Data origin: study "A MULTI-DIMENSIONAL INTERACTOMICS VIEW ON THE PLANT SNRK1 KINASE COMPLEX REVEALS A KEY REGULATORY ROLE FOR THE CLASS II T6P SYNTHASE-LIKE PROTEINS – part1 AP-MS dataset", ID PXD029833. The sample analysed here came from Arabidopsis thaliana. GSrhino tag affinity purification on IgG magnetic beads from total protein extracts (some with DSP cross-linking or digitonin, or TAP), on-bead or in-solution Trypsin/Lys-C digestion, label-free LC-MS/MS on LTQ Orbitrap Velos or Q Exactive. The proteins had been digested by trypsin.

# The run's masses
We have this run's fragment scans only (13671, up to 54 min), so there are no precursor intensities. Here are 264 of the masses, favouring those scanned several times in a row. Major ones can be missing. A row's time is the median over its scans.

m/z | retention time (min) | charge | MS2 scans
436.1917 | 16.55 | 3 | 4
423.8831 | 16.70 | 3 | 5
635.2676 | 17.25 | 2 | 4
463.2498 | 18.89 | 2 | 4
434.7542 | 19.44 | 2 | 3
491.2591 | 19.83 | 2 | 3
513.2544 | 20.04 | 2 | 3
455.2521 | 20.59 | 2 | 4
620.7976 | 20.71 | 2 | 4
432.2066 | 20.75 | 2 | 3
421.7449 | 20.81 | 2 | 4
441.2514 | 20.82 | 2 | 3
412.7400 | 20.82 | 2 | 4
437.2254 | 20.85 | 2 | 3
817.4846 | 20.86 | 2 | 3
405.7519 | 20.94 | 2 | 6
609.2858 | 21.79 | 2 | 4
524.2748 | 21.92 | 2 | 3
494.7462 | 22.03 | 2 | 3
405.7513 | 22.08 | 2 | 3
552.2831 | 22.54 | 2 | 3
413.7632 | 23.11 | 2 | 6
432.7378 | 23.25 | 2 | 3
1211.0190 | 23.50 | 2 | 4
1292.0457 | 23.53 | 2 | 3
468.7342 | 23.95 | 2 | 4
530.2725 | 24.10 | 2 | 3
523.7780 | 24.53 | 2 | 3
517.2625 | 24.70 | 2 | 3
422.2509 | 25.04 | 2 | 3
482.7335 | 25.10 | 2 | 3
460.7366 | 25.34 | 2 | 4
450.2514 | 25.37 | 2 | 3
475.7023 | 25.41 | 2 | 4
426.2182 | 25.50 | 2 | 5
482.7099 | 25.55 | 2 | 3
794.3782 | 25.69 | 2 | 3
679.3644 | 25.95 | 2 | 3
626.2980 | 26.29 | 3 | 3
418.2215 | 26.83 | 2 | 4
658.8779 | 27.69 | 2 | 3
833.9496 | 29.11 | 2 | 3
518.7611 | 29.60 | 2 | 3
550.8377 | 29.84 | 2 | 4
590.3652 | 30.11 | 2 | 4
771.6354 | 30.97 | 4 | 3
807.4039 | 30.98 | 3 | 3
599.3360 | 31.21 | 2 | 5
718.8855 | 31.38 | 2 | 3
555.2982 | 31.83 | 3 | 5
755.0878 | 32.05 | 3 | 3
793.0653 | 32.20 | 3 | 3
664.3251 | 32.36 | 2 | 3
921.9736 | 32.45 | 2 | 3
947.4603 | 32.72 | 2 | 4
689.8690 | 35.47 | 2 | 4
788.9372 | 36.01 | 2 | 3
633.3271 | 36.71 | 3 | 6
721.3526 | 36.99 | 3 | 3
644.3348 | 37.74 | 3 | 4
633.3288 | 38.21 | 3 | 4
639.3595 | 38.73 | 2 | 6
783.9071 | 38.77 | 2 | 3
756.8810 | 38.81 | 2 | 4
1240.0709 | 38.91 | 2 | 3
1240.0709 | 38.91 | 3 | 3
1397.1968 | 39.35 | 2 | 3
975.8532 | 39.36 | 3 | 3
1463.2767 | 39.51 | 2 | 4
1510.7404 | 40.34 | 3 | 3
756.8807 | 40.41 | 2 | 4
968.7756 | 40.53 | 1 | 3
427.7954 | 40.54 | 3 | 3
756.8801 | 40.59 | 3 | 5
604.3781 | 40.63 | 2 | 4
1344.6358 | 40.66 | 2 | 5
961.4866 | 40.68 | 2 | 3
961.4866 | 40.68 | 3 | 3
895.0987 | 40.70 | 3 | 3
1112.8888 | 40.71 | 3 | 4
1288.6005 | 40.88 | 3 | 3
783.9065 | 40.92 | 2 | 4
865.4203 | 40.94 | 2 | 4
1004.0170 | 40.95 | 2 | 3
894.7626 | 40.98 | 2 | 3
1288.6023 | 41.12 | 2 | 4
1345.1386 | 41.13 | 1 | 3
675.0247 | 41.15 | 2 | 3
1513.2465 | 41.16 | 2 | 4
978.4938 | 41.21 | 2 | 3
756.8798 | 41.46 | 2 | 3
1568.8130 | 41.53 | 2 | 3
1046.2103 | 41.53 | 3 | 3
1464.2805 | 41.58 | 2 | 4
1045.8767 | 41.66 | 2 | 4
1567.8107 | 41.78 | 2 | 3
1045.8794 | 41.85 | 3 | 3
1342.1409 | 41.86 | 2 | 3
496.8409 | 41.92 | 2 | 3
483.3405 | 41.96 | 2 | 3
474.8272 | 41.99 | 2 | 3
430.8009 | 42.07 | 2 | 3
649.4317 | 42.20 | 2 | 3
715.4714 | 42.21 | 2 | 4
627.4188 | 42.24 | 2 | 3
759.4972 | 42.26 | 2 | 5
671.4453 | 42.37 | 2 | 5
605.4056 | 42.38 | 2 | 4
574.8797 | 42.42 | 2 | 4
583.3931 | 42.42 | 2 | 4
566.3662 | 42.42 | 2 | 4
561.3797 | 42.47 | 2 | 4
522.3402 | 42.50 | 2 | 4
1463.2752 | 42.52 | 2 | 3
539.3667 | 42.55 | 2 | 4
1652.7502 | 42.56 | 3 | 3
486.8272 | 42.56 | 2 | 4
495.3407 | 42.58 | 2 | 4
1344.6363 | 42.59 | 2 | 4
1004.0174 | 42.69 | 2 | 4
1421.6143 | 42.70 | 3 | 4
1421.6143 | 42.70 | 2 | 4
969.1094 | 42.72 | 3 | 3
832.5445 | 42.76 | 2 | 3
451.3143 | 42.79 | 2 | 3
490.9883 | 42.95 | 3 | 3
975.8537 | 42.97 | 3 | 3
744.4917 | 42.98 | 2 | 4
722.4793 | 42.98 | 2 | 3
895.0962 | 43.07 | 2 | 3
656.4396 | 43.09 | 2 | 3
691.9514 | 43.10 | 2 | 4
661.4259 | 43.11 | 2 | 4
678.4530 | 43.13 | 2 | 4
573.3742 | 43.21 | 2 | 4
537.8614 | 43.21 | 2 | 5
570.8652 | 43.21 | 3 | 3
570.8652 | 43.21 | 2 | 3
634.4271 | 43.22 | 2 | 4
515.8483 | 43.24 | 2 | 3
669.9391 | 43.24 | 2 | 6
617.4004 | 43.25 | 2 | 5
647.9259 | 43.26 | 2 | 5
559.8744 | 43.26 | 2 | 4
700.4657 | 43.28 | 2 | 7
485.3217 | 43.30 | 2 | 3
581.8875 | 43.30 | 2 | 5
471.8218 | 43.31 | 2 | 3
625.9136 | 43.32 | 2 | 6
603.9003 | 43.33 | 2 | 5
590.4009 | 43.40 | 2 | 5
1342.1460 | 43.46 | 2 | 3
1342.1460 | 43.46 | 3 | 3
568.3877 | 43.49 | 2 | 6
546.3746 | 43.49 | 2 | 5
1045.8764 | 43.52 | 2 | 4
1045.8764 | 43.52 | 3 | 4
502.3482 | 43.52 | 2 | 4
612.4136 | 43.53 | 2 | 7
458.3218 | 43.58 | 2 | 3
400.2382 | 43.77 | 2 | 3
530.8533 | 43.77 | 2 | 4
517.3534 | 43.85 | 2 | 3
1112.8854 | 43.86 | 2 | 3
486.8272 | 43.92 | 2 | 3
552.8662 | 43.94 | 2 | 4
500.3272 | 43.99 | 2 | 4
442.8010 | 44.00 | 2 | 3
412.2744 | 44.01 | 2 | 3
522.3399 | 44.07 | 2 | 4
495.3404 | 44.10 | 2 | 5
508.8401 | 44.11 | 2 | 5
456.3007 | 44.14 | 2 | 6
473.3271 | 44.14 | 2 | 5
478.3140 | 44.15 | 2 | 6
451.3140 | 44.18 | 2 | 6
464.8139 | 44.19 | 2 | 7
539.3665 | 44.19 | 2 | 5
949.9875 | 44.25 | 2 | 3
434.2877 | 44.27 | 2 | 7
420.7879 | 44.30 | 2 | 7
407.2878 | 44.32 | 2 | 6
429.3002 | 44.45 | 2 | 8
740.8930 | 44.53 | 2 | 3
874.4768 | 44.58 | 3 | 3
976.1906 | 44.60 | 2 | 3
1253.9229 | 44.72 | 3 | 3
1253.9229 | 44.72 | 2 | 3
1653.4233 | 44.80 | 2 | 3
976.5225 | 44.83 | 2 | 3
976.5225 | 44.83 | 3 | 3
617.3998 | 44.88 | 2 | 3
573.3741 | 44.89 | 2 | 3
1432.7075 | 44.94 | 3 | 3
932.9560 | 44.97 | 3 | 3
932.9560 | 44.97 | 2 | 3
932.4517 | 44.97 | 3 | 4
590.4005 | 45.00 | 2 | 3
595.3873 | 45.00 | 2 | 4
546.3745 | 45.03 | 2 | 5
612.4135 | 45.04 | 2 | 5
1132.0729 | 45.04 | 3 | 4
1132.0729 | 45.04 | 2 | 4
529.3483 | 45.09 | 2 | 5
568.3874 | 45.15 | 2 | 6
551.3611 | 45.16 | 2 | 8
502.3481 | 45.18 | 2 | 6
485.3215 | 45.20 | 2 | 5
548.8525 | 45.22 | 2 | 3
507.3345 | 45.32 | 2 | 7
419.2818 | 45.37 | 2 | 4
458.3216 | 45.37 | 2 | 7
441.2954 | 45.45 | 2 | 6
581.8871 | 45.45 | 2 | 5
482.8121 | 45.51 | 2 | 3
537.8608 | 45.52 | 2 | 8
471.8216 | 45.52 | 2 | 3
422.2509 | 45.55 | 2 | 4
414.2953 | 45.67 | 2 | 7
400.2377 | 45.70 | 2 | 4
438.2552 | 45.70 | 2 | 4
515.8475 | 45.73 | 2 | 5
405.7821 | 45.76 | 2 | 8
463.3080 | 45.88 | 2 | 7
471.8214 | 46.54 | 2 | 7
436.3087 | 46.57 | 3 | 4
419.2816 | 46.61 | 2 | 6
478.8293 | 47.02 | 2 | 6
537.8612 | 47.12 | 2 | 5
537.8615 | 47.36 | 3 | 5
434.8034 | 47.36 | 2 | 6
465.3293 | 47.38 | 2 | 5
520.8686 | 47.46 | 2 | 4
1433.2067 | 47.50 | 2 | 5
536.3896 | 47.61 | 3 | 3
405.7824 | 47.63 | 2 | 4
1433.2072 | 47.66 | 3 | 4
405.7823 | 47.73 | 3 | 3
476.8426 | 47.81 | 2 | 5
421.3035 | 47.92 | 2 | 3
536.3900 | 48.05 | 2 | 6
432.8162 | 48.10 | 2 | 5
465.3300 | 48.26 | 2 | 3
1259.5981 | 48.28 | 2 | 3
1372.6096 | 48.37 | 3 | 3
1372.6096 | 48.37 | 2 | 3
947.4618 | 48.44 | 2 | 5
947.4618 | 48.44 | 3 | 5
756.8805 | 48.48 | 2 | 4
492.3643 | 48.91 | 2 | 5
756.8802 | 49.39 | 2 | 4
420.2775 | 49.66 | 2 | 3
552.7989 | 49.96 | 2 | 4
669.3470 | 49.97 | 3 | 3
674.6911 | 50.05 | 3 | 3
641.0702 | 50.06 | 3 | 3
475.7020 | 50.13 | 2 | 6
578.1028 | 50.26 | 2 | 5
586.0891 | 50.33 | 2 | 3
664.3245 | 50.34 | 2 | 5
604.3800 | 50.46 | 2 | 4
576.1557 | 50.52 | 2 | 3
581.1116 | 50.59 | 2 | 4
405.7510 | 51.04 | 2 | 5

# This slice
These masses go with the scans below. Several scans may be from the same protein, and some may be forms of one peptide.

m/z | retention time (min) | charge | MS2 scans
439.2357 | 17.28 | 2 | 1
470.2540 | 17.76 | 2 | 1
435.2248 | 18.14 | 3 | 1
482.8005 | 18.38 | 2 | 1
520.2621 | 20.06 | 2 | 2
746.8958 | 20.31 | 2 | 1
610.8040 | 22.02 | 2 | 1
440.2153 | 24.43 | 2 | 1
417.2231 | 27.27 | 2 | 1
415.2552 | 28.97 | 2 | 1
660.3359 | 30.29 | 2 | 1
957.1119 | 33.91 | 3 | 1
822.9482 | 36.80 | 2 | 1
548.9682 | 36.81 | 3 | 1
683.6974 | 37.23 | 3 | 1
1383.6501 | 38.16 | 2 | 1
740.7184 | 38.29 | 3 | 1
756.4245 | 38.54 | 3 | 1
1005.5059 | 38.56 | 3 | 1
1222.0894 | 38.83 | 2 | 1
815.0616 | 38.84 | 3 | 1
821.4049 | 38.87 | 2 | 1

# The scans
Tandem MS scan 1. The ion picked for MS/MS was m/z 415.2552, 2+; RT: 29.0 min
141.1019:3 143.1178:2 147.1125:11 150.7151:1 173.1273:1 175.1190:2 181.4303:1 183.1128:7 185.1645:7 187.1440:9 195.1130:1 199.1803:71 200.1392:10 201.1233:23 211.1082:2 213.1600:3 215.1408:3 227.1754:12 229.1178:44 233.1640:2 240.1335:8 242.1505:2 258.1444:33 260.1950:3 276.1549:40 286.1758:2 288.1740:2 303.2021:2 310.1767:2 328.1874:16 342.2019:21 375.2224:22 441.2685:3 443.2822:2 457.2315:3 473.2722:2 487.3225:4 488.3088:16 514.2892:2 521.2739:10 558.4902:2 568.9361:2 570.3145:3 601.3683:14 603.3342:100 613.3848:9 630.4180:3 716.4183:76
Top hit: LLDLVEK
Estimated probability: 0.99
Protein: 26S proteasome non-ATPase regulatory subunit 12 homolog A (RPN5A, Q9FIB6) (or a close relative)
Matched peaks: 147.1125 (y1), 276.1549 (y2), 375.2224 (y3), 488.3088 (y4), 603.3342 (y5), 716.4183 (y6), 227.1754 (b2), 342.2019 (b3), 258.1444 (y2-H2O), 199.1803 (a2), 185.1645 (int. LV-CO), 201.1233 (int. LD-CO), 213.1600 (int. LV), 229.1178 (int. LD), 328.1874 (int. DLV), 441.2685 (int. LDLV), 457.2315 (int. DLVE)

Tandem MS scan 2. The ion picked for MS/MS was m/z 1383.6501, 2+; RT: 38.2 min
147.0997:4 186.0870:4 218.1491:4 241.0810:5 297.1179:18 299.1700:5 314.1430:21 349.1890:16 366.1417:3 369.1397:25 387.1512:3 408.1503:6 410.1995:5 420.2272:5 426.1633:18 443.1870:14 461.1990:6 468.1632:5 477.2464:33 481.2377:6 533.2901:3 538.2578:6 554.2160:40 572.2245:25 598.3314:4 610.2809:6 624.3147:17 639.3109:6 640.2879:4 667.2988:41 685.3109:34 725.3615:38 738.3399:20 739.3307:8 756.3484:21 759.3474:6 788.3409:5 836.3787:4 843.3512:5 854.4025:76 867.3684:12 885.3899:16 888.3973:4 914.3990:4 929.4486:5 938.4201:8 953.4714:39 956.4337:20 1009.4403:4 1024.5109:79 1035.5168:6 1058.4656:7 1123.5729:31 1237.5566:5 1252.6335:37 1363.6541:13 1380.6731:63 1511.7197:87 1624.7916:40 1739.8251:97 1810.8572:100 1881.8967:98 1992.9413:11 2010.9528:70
Top hit: EEQGQIAEAADLMQEVAVETFGAMAK
Estimated probability: 0.99
Protein: 26S proteasome non-ATPase regulatory subunit 12 homolog A (RPN5A, Q9FIB6)
Matched peaks: 218.1491 (y2), 349.1890 (y3), 420.2272 (y4), 477.2464 (y5), 624.3147 (y6), 725.3615 (y7), 854.4025 (y8), 953.4714 (y9), 1024.5109 (y10), 1123.5729 (y11), 1380.6731 (y13), 1511.7197 (y14), 1624.7916 (y15), 1739.8251 (y16), 1810.8572 (y17), 1881.8967 (y18), 2010.9528 (y19), 387.1512 (b3), 572.2245 (b5), 685.3109 (b6), 756.3484 (b7), 885.3899 (b8), 956.4337 (b9), 1363.6541 (y13-NH3), 1992.9413 (y19-H2O), 241.0810 (b2-H2O), 369.1397 (b3-H2O), 426.1633 (b4-H2O), 554.2160 (b5-H2O), 667.2988 (b6-H2O), 738.3399 (b7-H2O), 739.3307 (b7-NH3), 938.4201 (b9-H2O), 1237.5566 (b12-H2O), 186.0870 (int. QG), 299.1700 (int. GQI), 314.1430 (int. QGQ), 443.1870 (int. EQGQ)

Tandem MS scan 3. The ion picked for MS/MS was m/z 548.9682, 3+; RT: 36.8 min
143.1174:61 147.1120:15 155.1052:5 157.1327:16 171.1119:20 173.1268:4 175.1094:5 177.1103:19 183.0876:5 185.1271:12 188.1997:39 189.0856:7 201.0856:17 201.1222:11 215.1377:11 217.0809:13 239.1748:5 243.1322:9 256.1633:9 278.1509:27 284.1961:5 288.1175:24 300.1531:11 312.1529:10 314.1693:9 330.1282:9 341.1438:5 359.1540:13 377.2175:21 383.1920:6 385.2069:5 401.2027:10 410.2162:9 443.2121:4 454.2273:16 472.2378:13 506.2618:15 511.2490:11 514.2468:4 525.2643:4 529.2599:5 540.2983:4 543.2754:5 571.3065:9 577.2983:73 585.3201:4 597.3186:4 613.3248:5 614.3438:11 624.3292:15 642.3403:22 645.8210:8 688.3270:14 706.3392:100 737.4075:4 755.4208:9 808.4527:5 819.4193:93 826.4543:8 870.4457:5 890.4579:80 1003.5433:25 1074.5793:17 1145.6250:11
Top hit: GLLSEAALALEAEVMK
Estimated probability: 0.99
Protein: Peroxisome biogenesis protein 5 (PEX5, Q9FMA3)
Matched peaks: 147.1120 (y1), 278.1509 (y2), 377.2175 (y3), 506.2618 (y4), 577.2983 (y5), 706.3392 (y6), 819.4193 (y7), 410.2162 (y7++), 890.4579 (y8), 1003.5433 (y9), 1074.5793 (y10), 1145.6250 (y11), 171.1119 (b2), 284.1961 (b3), 571.3065 (b6), 642.3403 (b7), 755.4208 (b8), 826.4543 (b9), 688.3270 (y6-H2O), 624.3292 (b7-H2O), 737.4075 (b8-H2O), 808.4527 (b9-H2O), 143.1174 (a2), 614.3438 (a7), 157.1327 (int. AL-CO), 173.1268 (int. LS-CO), 185.1271 (int. AL), 189.0856 (int. SE-CO), 201.0856 (int. EA), 201.1222 (int. LS), 215.1377 (int. LE-CO), 217.0809 (int. SE), 243.1322 (int. LE), 256.1633 (int. AAL), 288.1175 (int. SEA), 300.1531 (int. AEV), 314.1693 (int. ALE), 330.1282 (int. EAE), 359.1540 (int. SEAA), 385.2069 (int. EAAL), 401.2027 (int. LSEA), 443.2121 (int. LEAE)

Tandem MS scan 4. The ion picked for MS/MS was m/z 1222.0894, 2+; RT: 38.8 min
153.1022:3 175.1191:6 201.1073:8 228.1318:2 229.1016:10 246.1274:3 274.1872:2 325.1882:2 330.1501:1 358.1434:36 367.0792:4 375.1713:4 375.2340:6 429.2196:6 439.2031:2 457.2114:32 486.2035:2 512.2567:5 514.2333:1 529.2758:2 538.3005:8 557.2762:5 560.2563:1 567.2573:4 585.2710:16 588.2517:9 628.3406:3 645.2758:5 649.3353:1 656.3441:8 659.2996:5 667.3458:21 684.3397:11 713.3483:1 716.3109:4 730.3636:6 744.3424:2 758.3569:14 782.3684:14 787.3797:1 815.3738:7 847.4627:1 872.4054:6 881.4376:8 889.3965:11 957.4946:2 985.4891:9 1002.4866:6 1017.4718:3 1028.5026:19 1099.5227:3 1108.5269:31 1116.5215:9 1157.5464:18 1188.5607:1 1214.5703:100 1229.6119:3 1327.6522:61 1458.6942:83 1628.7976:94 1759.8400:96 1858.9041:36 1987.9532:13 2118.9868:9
Top hit: AGVPMEVMGLMLGEFVDEYTVR
Estimated probability: 0.99
Protein: 26S proteasome non-ATPase regulatory subunit 14 homolog (RPN11, Q9LT08)
Matched peaks: 175.1191 (y1), 274.1872 (y2), 375.2340 (y3), 538.3005 (y4), 667.3458 (y5), 782.3684 (y6), 881.4376 (y7), 1028.5026 (y8), 1157.5464 (y9), 1214.5703 (y10), 1327.6522 (y11), 1458.6942 (y12), 1628.7976 (y14), 1759.8400 (y15), 1858.9041 (y16), 1987.9532 (y17), 2118.9868 (y18), 1108.5269 (y19++), 228.1318 (b3), 325.1882 (b4), 585.2710 (b6), 684.3397 (b7), 815.3738 (b8), 872.4054 (b9), 985.4891 (b10), 1116.5215 (b11), 1229.6119 (b12), 649.3353 (y5-H2O), 1099.5227 (y19-H2O++), 567.2573 (b6-H2O), 557.2762 (a6), 656.3441 (a7), 787.3797 (a8), 957.4946 (a10), 201.1073 (int. PM-CO), 229.1016 (int. PM), 358.1434 (int. PME), 457.2114 (int. VPME), 588.2517 (int. PMEVM), 645.2758 (int. PMEVMG)

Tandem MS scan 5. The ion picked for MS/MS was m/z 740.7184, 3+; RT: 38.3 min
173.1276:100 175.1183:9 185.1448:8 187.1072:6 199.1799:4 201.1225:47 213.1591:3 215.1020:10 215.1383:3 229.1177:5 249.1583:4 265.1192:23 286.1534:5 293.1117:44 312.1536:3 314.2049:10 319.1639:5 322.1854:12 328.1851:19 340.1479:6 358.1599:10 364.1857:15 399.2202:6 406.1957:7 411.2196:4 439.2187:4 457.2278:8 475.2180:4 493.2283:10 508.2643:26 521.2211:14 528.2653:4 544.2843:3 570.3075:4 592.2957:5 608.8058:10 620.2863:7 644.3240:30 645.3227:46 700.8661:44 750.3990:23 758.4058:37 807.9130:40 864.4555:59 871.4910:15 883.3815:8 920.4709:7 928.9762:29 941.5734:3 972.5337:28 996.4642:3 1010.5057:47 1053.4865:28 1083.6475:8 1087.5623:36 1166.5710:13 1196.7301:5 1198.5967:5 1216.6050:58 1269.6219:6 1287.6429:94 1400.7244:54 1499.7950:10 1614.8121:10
Top hit: SLYELDVLAEDTILHWFR
Estimated probability: 0.99
Protein: Gb|AAD26879.1 (Q9FG63)
Matched peaks: 175.1183 (y1), 322.1854 (y2), 508.2643 (y3), 645.3227 (y4), 758.4058 (y5), 871.4910 (y6), 972.5337 (y7), 1087.5623 (y8), 544.2843 (y8++), 1216.6050 (y9), 608.8058 (y9++), 1287.6429 (y10), 644.3240 (y10++), 1400.7244 (y11), 700.8661 (y11++), 1499.7950 (y12), 750.3990 (y12++), 1614.8121 (y13), 807.9130 (y13++), 864.4555 (y14++), 928.9762 (y15++), 1010.5057 (y16++), 201.1225 (b2), 364.1857 (b3), 493.2283 (b4), 1198.5967 (y9-H2O), 1269.6219 (y10-H2O), 920.4709 (y15-NH3++), 475.2180 (b4-H2O), 173.1276 (a2), 187.1072 (int. DV-CO), 213.1591 (int. VL), 215.1020 (int. DV), 215.1383 (int. TI), 229.1177 (int. LD), 265.1192 (int. YE-CO), 293.1117 (int. YE), 328.1851 (int. LDV), 340.1479 (int. ELD-H2O), 358.1599 (int. ELD), 399.2202 (int. DVLA), 406.1957 (int. LYE), 457.2278 (int. ELDV), 521.2211 (int. YELD)
Likely also present: TVLLGIDDMDIFK (2+, m/z 740.39): 314.2049 (b3), 883.3815 (y7), 996.4642 (y8), 1053.4865 (y9), 1166.5710 (y10)

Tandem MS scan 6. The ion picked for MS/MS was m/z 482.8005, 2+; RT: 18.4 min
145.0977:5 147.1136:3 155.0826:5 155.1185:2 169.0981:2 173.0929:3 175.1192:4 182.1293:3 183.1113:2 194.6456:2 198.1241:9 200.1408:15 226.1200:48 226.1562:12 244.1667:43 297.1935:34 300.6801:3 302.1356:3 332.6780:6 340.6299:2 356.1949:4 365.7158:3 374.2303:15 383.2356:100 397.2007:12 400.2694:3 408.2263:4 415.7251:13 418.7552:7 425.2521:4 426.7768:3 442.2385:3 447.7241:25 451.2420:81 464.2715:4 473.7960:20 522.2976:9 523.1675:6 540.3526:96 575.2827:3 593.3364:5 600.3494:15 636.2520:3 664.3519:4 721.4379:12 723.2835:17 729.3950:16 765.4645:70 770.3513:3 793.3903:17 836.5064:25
Top hit: KAPQPAKPK
Estimated probability: 0.99
Protein: Probable elongation factor 1-gamma 2 (At1g57720, Q9FVT2)
Matched peaks: 147.1136 (y1), 244.1667 (y2), 540.3526 (y5), 765.4645 (y7), 383.2356 (y7++), 836.5064 (y8), 418.7552 (y8++), 200.1408 (b2), 297.1935 (b3), 425.2521 (b4), 721.4379 (b7), 226.1562 (y2-H2O), 182.1293 (b2-H2O), 183.1113 (b2-NH3), 408.2263 (b4-NH3), 473.7960 (prec-H2O++), 169.0981 (int. AP), 198.1241 (int. PQ-CO), 226.1200 (int. PQ)

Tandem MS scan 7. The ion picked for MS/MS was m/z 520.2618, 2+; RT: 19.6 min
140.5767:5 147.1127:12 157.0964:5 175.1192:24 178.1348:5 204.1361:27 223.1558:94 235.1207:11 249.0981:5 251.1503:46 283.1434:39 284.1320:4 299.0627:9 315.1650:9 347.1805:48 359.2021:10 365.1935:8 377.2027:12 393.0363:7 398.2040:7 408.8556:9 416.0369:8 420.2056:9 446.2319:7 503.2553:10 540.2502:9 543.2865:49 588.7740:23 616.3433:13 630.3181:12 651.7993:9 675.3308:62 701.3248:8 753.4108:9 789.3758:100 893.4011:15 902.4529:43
Top hit: HINPSASEGK
Estimated probability: 0.99
Protein: Uncharacterized protein (Q8LC23)
Matched peaks: 147.1127 (y1), 204.1361 (y2), 420.2056 (y4), 675.3308 (y7), 789.3758 (y8), 902.4529 (y9), 251.1503 (b2), 365.1935 (b3), 893.4011 (b9), 315.1650 (y3-H2O), 347.1805 (b3-H2O), 223.1558 (a2)

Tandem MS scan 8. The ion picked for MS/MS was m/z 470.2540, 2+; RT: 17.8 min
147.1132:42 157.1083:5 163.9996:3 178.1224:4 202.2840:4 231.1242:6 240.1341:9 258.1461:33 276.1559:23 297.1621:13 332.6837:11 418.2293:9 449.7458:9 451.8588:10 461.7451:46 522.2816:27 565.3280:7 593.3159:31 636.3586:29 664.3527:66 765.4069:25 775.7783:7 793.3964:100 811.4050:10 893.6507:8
Top hit: RHVEAAEK
Estimated probability: 0.70
Protein: SKP1-like protein 1B (SKP1B, Q9FHW7), if the peptide is right
Matched peaks: 147.1132 (y1), 276.1559 (y2), 418.2293 (y4), 522.2816 (b4), 593.3159 (b5), 297.1621 (b5++), 664.3527 (b6), 332.6837 (b6++), 793.3964 (b7), 258.1461 (y2-H2O), 636.3586 (a6), 765.4069 (a7), 461.7451 (prec-NH3++)

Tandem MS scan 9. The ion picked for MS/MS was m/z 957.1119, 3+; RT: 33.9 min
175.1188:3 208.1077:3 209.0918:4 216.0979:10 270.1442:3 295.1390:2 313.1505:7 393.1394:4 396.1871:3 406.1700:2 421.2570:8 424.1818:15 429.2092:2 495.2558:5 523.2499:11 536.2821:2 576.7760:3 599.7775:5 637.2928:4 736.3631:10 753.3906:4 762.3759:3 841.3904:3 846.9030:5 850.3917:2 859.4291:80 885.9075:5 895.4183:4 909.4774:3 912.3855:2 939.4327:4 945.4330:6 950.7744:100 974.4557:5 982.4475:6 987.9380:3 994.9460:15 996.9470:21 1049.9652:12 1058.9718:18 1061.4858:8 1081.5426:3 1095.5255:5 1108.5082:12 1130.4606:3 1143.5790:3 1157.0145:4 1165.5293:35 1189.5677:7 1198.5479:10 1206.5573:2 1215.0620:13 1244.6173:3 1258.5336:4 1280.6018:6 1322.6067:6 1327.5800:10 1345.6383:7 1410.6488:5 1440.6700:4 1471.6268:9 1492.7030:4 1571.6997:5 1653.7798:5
Top hit: QPSQVNVQSMAQMIEHSDPPEDVFR
Estimated probability: 0.99
Protein: Ubiquitin-like domain-containing protein (Q9FH07)
Matched peaks: 175.1188 (y1), 421.2570 (y3), 536.2821 (y4), 762.3759 (y6), 859.4291 (y7), 974.4557 (y8), 1061.4858 (y9), 1198.5479 (y10), 599.7775 (y10++), 1327.5800 (y11), 1440.6700 (y12), 1571.6997 (y13), 850.3917 (y14++), 885.9075 (y15++), 994.9460 (y17++), 1058.9718 (y18++), 1108.5082 (y19++), 1165.5293 (y20++), 1215.0620 (y21++), 1322.6067 (y23++), 313.1505 (b3), 753.3906 (b7), 841.3904 (y14-H2O++), 1049.9652 (y18-H2O++), 1157.0145 (y20-NH3++), 1206.5573 (y21-NH3++), 208.1077 (b2-H2O), 209.0918 (b2-NH3), 295.1390 (b3-H2O), 424.1818 (b4-NH3), 523.2499 (b5-NH3), 637.2928 (b6-NH3), 736.3631 (b7-NH3), 1280.6018 (b12-H2O), 1653.7798 (b15-H2O), 939.4327 (b17-H2O++), 996.9470 (b18-H2O++), 216.0979 (int. SQ), 429.2092 (int. SQVN)

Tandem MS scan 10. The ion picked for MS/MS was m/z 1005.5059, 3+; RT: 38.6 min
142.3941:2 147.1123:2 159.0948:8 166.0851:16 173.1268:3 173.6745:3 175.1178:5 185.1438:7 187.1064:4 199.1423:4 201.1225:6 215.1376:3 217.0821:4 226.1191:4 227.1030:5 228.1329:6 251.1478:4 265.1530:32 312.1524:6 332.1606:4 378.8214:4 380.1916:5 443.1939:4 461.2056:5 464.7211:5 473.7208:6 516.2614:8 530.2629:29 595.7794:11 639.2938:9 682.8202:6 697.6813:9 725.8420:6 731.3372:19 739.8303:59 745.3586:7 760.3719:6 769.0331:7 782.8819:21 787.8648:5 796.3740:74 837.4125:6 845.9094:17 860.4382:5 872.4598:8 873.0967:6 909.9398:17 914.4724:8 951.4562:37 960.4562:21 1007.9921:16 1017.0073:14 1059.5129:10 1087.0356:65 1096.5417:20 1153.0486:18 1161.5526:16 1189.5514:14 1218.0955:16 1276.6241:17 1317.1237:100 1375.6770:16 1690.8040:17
Top hit: HLEEHVSNLMSSNIVQTLGTMLDTVVF
Estimated probability: 0.99
Protein: 26S proteasome non-ATPase regulatory subunit 14 homolog (RPN11, Q9LT08)
Matched peaks: 166.0851 (y1), 265.1530 (y2), 251.1478 (b2), 380.1916 (b3), 745.3586 (b6), 473.7208 (b8++), 1059.5129 (b9), 530.2629 (b9++), 595.7794 (b10++), 639.2938 (b11++), 682.8202 (b12++), 739.8303 (b13++), 796.3740 (b14++), 1690.8040 (b15), 845.9094 (b15++), 909.9398 (b16++), 960.4562 (b17++), 1017.0073 (b18++), 1161.5526 (b21++), 1218.0955 (b22++), 1375.6770 (b25++), 464.7211 (b8-H2O++), 787.8648 (b14-NH3++), 951.4562 (b17-H2O++), 1007.9921 (b18-H2O++), 1087.0356 (b20-H2O++), 1153.0486 (b21-NH3++), 1317.1237 (b24-H2O++), 173.1268 (int. TV-CO), 187.1064 (int. VS), 199.1423 (int. VV), 201.1225 (int. TV), 215.1376 (int. TL), 217.0821 (int. DT), 228.1329 (int. NL), 332.1606 (int. LMS), 461.2056 (int. TMLD)

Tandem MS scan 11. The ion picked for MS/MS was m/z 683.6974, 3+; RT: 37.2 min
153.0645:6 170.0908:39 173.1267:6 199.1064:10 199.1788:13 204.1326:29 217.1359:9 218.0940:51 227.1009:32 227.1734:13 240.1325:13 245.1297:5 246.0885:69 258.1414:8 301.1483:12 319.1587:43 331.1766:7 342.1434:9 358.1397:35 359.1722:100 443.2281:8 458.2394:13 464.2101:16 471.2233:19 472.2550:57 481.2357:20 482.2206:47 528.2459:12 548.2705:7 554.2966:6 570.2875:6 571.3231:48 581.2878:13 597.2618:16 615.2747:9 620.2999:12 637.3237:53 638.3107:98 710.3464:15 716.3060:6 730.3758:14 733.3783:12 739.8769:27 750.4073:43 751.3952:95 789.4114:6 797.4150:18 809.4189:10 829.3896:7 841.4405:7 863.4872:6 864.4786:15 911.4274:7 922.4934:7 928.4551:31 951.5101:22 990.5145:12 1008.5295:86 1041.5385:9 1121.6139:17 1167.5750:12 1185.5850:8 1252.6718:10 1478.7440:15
Top hit: NMIIVPEMIGSIIGVYN[+0.9840]GK
Estimated probability: 0.99
Protein: Small ribosomal subunit protein uS19u (RPS15A, Q08112) (or a close relative)
Matched peaks: 204.1326 (y2), 319.1587 (y3), 482.2206 (y4), 581.2878 (y5), 638.3107 (y6), 751.3952 (y7), 864.4786 (y8), 951.5101 (y9), 1008.5295 (y10), 1121.6139 (y11), 1478.7440 (y14), 739.8769 (y14++), 789.4114 (y15++), 246.0885 (b2), 359.1722 (b3), 472.2550 (b4), 571.3231 (b5), 797.4150 (b7), 928.4551 (b8), 1041.5385 (b9), 1185.5850 (b11), 301.1483 (y3-H2O), 464.2101 (y4-H2O), 990.5145 (y10-H2O), 342.1434 (b3-NH3), 554.2966 (b5-NH3), 911.4274 (b8-NH3), 1167.5750 (b11-H2O), 218.0940 (a2), 331.1766 (a3), 199.1064 (int. PE-CO), 199.1788 (int. II-CO), 217.1359 (int. MI-CO), 227.1009 (int. PE), 227.1734 (int. II), 240.1325 (int. IGS-H2O), 245.1297 (int. MI), 258.1414 (int. IGS), 358.1397 (int. PEM), 471.2233 (int. PEMI), 528.2459 (int. PEMIG), 615.2747 (int. PEMIGS)

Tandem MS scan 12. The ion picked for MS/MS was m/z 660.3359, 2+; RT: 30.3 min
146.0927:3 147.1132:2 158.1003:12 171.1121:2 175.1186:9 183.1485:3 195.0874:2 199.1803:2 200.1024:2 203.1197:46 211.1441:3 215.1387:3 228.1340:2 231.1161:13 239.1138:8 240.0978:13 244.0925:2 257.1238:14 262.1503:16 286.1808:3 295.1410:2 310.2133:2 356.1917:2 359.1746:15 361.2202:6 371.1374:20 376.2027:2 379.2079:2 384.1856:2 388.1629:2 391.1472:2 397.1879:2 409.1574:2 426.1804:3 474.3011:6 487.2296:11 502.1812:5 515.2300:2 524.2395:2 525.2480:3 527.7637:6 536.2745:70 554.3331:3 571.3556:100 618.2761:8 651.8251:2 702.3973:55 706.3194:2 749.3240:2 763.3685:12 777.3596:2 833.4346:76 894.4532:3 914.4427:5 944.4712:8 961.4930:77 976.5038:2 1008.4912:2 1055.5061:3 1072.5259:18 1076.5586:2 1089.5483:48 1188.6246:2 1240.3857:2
Top hit: MVQQMMPLVSR
Estimated probability: 0.99
Protein: Ubiquitin-like domain-containing protein (Q9FH07)
Matched peaks: 175.1186 (y1), 262.1503 (y2), 361.2202 (y3), 474.3011 (y4), 571.3556 (y5), 286.1808 (y5++), 702.3973 (y6), 833.4346 (y7), 961.4930 (y8), 1089.5483 (y9), 1188.6246 (y10), 231.1161 (b2), 359.1746 (b3), 487.2296 (b4), 618.2761 (b5), 749.3240 (b6), 554.3331 (y5-NH3), 944.4712 (y8-NH3), 1072.5259 (y9-NH3), 536.2745 (y9-H2O++), 203.1197 (a2), 651.8251 (prec-NH3++), 183.1485 (int. PL-CO), 211.1441 (int. PL), 228.1340 (int. VQ), 257.1238 (int. QQ), 310.2133 (int. PLV), 356.1917 (int. VQQ), 388.1629 (int. QQM), 391.1472 (int. QMM)

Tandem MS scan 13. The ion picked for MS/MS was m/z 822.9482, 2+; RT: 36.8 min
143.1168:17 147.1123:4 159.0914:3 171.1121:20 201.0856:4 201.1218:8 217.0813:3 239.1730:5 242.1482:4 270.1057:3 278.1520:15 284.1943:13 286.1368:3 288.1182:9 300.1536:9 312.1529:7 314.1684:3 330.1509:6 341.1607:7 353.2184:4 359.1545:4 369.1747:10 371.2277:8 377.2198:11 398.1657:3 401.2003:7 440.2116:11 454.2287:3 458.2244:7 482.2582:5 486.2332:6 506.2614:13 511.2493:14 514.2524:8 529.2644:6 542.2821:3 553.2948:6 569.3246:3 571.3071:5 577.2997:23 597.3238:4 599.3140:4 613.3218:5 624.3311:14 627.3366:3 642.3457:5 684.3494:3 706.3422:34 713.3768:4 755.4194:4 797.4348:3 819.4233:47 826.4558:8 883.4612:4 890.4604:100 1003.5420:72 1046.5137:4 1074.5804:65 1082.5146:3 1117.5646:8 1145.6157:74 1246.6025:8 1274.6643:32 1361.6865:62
The same neutral mass as scan 3, at another charge and at about the same time. The peaks in common include scan 3's y4, y5, y6, y7, y8, y9, y10 and y11.
Top hit: GLLSEAALALEAEVMK
Estimated probability: 0.99
Protein: Peroxisome biogenesis protein 5 (PEX5, Q9FMA3)
Matched peaks: 147.1123 (y1), 278.1520 (y2), 377.2198 (y3), 506.2614 (y4), 577.2997 (y5), 706.3422 (y6), 819.4233 (y7), 890.4604 (y8), 1003.5420 (y9), 1074.5804 (y10), 1145.6157 (y11), 1274.6643 (y12), 1361.6865 (y13), 171.1121 (b2), 284.1943 (b3), 371.2277 (b4), 571.3071 (b6), 642.3457 (b7), 755.4194 (b8), 826.4558 (b9), 353.2184 (b4-H2O), 482.2582 (b5-H2O), 553.2948 (b6-H2O), 624.3311 (b7-H2O), 143.1168 (a2), 201.0856 (int. EA), 201.1218 (int. LS), 217.0813 (int. SE), 270.1057 (int. SEA-H2O), 288.1182 (int. SEA), 300.1536 (int. AEV), 314.1684 (int. ALE), 359.1545 (int. SEAA), 401.2003 (int. LSEA)

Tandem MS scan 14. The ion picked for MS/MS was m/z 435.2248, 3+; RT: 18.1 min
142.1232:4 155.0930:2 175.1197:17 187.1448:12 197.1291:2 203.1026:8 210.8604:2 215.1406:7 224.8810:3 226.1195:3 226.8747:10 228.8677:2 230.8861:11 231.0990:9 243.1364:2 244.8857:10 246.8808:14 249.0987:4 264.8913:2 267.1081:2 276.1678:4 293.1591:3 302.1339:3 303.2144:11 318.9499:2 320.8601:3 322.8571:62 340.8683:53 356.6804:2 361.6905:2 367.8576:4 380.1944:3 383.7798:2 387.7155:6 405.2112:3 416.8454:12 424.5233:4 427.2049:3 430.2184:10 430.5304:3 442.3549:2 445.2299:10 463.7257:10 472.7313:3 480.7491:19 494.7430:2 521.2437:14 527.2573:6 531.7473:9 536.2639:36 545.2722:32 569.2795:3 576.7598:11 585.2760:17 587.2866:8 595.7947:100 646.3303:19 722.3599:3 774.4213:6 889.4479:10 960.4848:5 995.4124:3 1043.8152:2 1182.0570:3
Top hit: ITEADKNNDRK
Estimated probability: 0.99
Protein: Large ribosomal subunit protein mL46 (Q9MA21)
Matched peaks: 303.2144 (y2), 646.3303 (y5), 774.4213 (y6), 387.7155 (y6++), 889.4479 (y7), 445.2299 (y7++), 960.4848 (y8), 480.7491 (y8++), 545.2722 (y9++), 595.7947 (y10++), 215.1406 (b2), 536.2639 (y9-H2O++), 587.2866 (y10-NH3++), 197.1291 (b2-H2O), 187.1448 (a2), 203.1026 (int. TE-CO), 231.0990 (int. TE), 302.1339 (int. TEA)

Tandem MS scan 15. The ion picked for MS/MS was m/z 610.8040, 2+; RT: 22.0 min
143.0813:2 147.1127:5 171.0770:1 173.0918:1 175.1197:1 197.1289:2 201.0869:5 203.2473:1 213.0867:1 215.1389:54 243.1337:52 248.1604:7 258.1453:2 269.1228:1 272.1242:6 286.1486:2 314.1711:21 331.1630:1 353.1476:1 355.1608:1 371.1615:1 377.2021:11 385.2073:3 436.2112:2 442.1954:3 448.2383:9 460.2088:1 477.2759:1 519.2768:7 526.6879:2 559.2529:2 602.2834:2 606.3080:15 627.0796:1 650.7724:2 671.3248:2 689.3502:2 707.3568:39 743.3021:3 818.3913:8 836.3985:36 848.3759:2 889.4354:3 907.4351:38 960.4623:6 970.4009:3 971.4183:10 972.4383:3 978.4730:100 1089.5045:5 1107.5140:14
Top hit: LEAAETSAATEK
Estimated probability: 0.99
Protein: PPPDE domain-containing protein (AXX17_At3g07000, A0A178VIL3)
Matched peaks: 147.1127 (y1), 377.2021 (y3), 448.2383 (y4), 519.2768 (y5), 606.3080 (y6), 707.3568 (y7), 836.3985 (y8), 907.4351 (y9), 978.4730 (y10), 1107.5140 (y11), 243.1337 (b2), 314.1711 (b3), 385.2073 (b4), 258.1453 (y2-H2O), 689.3502 (y7-H2O), 818.3913 (y8-H2O), 960.4623 (y10-H2O), 1089.5045 (y11-H2O), 215.1389 (a2), 143.0813 (int. AA), 173.0918 (int. AT), 201.0869 (int. EA), 272.1242 (int. EAA), 331.1630 (int. TSAA)

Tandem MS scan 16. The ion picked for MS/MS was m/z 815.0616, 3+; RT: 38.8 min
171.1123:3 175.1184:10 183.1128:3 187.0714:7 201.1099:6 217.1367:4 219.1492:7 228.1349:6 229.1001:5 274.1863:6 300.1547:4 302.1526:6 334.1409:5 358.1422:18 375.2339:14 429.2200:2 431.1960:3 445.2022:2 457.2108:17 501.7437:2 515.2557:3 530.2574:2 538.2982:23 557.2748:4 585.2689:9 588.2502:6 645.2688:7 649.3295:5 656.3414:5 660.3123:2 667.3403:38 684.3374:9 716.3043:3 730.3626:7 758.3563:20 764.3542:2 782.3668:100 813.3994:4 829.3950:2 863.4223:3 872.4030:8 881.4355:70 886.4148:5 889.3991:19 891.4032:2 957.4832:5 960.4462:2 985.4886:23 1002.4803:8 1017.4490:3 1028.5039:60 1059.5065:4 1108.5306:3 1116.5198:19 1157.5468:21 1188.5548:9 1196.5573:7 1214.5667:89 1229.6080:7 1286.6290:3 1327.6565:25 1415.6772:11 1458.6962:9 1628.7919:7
The same neutral mass as scan 4, in a different charge state and at about the same time. Recurring here: that scan's y7, y8, y9, y10, y11, y12, y14 and y19++.
Top hit: AGVPMEVMGLMLGEFVDEYTVR
Estimated probability: 0.99
Protein: 26S proteasome non-ATPase regulatory subunit 14 homolog (RPN11, Q9LT08)
Matched peaks: 175.1184 (y1), 274.1863 (y2), 375.2339 (y3), 538.2982 (y4), 667.3403 (y5), 782.3668 (y6), 881.4355 (y7), 1028.5039 (y8), 1157.5468 (y9), 1214.5667 (y10), 1327.6565 (y11), 1458.6962 (y12), 1628.7919 (y14), 1108.5306 (y19++), 228.1349 (b3), 585.2689 (b6), 684.3374 (b7), 872.4030 (b9), 985.4886 (b10), 1116.5198 (b11), 1229.6080 (b12), 1286.6290 (b13), 1415.6772 (b14), 649.3295 (y5-H2O), 764.3542 (y6-H2O), 863.4223 (y7-H2O), 1196.5573 (y10-H2O), 557.2748 (a6), 656.3414 (a7), 957.4832 (a10), 171.1123 (int. GL), 187.0714 (int. GE), 229.1001 (int. PM), 300.1547 (int. LGE), 302.1526 (int. MGL), 334.1409 (int. GEF), 358.1422 (int. PME), 431.1960 (int. MLGE), 457.2108 (int. VPME), 588.2502 (int. PMEVM), 645.2688 (int. PMEVMG)

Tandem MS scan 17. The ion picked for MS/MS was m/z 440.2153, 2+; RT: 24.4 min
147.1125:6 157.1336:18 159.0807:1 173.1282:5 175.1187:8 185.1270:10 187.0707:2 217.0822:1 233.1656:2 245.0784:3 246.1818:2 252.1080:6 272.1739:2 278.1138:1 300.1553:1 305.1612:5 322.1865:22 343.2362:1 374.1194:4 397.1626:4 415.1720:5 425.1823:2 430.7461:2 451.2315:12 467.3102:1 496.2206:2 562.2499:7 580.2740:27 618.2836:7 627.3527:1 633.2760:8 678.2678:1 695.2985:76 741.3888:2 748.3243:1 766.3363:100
Top hit: IADEEFR
Estimated probability: 0.99
Protein: hypothetical protein (At5g49210, A0A7G2FHW9)
Matched peaks: 175.1187 (y1), 322.1865 (y2), 451.2315 (y3), 580.2740 (y4), 695.2985 (y5), 766.3363 (y6), 185.1270 (b2), 300.1553 (b3), 305.1612 (y2-NH3), 678.2678 (y5-NH3), 748.3243 (y6-H2O), 157.1336 (a2), 187.0707 (int. AD), 217.0822 (int. DE-CO), 245.0784 (int. DE), 374.1194 (int. DEE)

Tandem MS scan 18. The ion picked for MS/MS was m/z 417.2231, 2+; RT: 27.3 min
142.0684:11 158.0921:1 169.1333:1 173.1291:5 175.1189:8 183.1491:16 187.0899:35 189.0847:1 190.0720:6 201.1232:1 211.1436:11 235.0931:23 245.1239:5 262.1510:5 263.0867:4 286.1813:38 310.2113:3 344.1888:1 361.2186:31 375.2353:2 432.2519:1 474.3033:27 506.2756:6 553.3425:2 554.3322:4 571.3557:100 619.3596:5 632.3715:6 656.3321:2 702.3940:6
Compared with scan 12, the neutral mass is about 486.23 Da lighter. Recurring here: that scan's y1, y2, y3, y4, y5, y5++ and y6.
Top hit: MMPLVSR
Estimated probability: 0.99
Protein: Ubiquitin-like domain-containing protein (Q9FH07)
Matched peaks: 175.1189 (y1), 262.1510 (y2), 361.2186 (y3), 474.3033 (y4), 571.3557 (y5), 286.1813 (y5++), 702.3940 (y6), 263.0867 (b2), 158.0921 (y1-NH3), 245.1239 (y2-NH3), 344.1888 (y3-NH3), 553.3425 (y5-H2O), 554.3322 (y5-NH3), 235.0931 (a2), 183.1491 (int. PL-CO), 211.1436 (int. PL), 310.2113 (int. PLV)

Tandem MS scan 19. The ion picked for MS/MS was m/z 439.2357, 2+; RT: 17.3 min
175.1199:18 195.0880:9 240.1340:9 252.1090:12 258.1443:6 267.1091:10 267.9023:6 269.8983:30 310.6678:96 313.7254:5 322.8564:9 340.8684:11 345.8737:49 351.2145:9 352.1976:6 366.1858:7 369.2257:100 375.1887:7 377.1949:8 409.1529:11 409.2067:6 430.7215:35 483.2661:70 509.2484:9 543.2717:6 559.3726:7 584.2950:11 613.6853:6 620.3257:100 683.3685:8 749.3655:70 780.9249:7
Top hit: KEHNPPR
Estimated probability: 0.99
Protein: Pentatricopeptide repeat-containing protein At3g49240, mitochondrial (EMB1796, Q9M3A8)
Matched peaks: 175.1199 (y1), 369.2257 (y3), 483.2661 (y4), 620.3257 (y5), 310.6678 (y5++), 749.3655 (y6), 375.1887 (y6++), 258.1443 (b2), 509.2484 (b4), 351.2145 (y3-H2O), 352.1976 (y3-NH3), 366.1858 (y6-H2O++), 240.1340 (b2-H2O), 377.1949 (b3-H2O), 430.7215 (prec-NH3++), 252.1090 (int. HN), 267.1091 (int. EH)

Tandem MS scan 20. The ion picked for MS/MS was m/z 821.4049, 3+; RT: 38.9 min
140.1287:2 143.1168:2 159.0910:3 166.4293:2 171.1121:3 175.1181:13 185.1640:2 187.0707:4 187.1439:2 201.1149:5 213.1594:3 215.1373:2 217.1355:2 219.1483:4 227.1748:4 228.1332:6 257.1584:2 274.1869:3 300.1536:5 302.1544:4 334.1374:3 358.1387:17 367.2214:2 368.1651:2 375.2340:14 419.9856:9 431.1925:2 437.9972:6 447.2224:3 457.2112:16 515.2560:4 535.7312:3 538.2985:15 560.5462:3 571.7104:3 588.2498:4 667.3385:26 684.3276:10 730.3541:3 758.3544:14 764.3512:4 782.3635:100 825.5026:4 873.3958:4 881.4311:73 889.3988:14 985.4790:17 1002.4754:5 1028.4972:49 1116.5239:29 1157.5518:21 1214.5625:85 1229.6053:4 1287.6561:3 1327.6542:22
Top hit: AGVPMEVMGLM[+15.9949]LGEFVDEYTVR isolated at M+3
Estimated probability: 0.80
Lower-ranked matches: AGVPMEVM[+15.9949]GLMLGEFVDEYTVR isolated at M+3 - 0.05
Protein: 26S proteasome non-ATPase regulatory subunit 14 homolog (RPN11, Q9LT08)
Matched peaks (best match): 175.1181 (y1), 274.1869 (y2), 375.2340 (y3), 538.2985 (y4), 667.3385 (y5), 782.3635 (y6), 881.4311 (y7), 1028.4972 (y8), 1157.5518 (y9), 1214.5625 (y10), 1327.6542 (y11), 1002.4754 (y17++), 1116.5239 (y19++), 228.1332 (b3), 684.3276 (b7), 985.4790 (b10), 257.1584 (y2-NH3), 764.3512 (y6-H2O), 143.1168 (int. GL-CO), 171.1121 (int. GL), 187.0707 (int. GE), 300.1536 (int. LGE), 302.1544 (int. MGL), 334.1374 (int. GEF), 358.1387 (int. PME), 447.2224 (int. LGEF), 457.2112 (int. VPME), 588.2498 (int. PMEVM)

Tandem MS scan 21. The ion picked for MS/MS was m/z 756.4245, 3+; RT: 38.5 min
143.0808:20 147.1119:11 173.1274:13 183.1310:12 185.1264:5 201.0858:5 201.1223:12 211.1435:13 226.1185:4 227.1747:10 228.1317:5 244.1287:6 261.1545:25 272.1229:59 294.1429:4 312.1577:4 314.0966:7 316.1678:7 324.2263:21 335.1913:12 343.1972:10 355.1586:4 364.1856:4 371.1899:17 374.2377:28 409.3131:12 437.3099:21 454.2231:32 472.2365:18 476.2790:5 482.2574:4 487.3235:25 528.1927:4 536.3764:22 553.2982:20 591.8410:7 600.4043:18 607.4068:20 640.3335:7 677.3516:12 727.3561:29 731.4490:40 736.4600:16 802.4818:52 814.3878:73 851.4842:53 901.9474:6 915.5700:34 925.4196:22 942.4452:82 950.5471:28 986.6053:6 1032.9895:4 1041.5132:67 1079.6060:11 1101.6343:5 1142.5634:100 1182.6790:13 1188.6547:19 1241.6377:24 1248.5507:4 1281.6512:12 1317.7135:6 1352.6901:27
Top hit: PLLIVAEDVESDALAMLILNK
Estimated probability: 0.99
Protein: Chaperonin CPN60-like 2, mitochondrial (At3g13860, Q93ZM7)
Matched peaks: 147.1119 (y1), 261.1545 (y2), 374.2377 (y3), 487.3235 (y4), 600.4043 (y5), 731.4490 (y6), 802.4818 (y7), 915.5700 (y8), 986.6053 (y9), 1101.6343 (y10), 1188.6547 (y11), 1317.7135 (y12), 211.1435 (b2), 324.2263 (b3), 437.3099 (b4), 536.3764 (b5), 607.4068 (b6), 736.4600 (b7), 851.4842 (b8), 950.5471 (b9), 1079.6060 (b10), 1281.6512 (b12), 1352.6901 (b13), 244.1287 (y2-NH3), 409.3131 (a4), 185.1264 (int. AL), 201.0858 (int. AE), 227.1747 (int. LL), 228.1317 (int. LN), 316.1678 (int. LAM), 371.1899 (int. DALA)

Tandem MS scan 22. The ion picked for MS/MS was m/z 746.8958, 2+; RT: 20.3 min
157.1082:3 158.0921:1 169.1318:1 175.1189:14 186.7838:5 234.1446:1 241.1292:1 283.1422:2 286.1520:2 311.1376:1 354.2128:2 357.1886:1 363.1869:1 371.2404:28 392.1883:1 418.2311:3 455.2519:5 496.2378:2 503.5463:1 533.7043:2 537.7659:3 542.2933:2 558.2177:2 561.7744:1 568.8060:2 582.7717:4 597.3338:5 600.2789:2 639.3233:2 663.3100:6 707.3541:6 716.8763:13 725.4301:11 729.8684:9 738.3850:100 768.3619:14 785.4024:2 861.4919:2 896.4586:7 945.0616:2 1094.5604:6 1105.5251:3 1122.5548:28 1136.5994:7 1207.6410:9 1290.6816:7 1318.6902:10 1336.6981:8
Top hit: REAPQGEKPEPVR
Estimated probability: 0.99
Protein: Small ribosomal subunit protein uS19u (RPS15A, Q08112)
Matched peaks: 175.1189 (y1), 371.2404 (y3), 597.3338 (y5), 725.4301 (y6), 1136.5994 (y10), 568.8060 (y10++), 1207.6410 (y11), 1336.6981 (y12), 286.1520 (b2), 357.1886 (b3), 639.3233 (b6), 768.3619 (b7), 896.4586 (b8), 1122.5548 (b10), 561.7744 (b10++), 1318.6902 (b12), 157.1082 (y1-H2O), 158.0921 (y1-NH3), 354.2128 (y3-NH3), 1105.5251 (b10-NH3), 1094.5604 (a10), 1290.6816 (a12), 738.3850 (prec-NH3++), 283.1422 (int. PQG)

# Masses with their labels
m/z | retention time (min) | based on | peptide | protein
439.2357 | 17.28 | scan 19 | KEHNPPR | EMB1796
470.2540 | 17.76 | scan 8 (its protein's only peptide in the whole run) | RHVEAAEK (uncertain) | SKP1B, if the peptide is right (rests on one peptide)
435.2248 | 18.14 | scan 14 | ITEADKNNDRK | Large ribosomal subunit protein mL46 (Q9MA21)
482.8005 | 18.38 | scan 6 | KAPQPAKPK | At1g57720
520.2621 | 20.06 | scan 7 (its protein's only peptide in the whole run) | HINPSASEGK | Uncharacterized protein (Q8LC23) (rests on one peptide)
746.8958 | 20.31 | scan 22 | REAPQGEKPEPVR | RPS15A
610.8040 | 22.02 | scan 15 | LEAAETSAATEK | PPPDE domain-containing protein (A0A178VIL3)
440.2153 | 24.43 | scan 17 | IADEEFR | hypothetical protein (A0A7G2FHW9)
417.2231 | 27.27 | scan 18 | MMPLVSR | Ubiquitin-like domain-containing protein (Q9FH07)
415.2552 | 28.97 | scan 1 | LLDLVEK | RPN5A (or a close relative)
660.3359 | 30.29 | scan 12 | MVQQMMPLVSR | Ubiquitin-like domain-containing protein (Q9FH07)
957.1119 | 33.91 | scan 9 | QPSQVNVQSMAQMIEHSDPPEDVFR | Ubiquitin-like domain-containing protein (Q9FH07)
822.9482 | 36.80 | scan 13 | GLLSEAALALEAEVMK | PEX5
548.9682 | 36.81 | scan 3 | GLLSEAALALEAEVMK | PEX5
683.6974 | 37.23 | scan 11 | NMIIVPEMIGSIIGVYN[+0.9840]GK | RPS15A (or a close relative)
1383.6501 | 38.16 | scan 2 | EEQGQIAEAADLMQEVAVETFGAMAK | RPN5A
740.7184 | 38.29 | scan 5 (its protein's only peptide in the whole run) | SLYELDVLAEDTILHWFR | Gb|AAD26879.1 (Q9FG63) (rests on one peptide)
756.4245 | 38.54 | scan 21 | PLLIVAEDVESDALAMLILNK | At3g13860
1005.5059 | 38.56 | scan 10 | HLEEHVSNLMSSNIVQTLGTMLDTVVF | RPN11
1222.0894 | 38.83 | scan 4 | AGVPMEVMGLMLGEFVDEYTVR | RPN11
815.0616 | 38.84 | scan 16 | AGVPMEVMGLMLGEFVDEYTVR | RPN11
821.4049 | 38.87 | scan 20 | AGVPMEVMGLM[+15.9949]LGEFVDEYTVR isolated at M+3 (site uncertain) | RPN11

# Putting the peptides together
- Scans 1 and 2: 2 peptides of 26S proteasome non-ATPase regulatory subunit 12 homolog A (RPN5A, Q9FIB6). These scans cover residues 121-146 and 418-424 of its 442 residues. 1 of the peptides could also come from a close relative.
- Scans 4, 10, 16 and 20: 2 peptides of 26S proteasome non-ATPase regulatory subunit 14 homolog (RPN11, Q9LT08). These scans cover residues 46-67 and 282-308 of its 308 residues.
- Scans 9, 12 and 18: 3 peptides of Ubiquitin-like domain-containing protein (Q9FH07). These scans cover residues 803-813 and 833-857 of its 902 residues.
- Scans 11 and 22: 2 peptides of Small ribosomal subunit protein uS19u (RPS15A, Q08112). These scans cover residues 72-84 and 89-107 of its 152 residues. 1 of the peptides could also come from a close relative.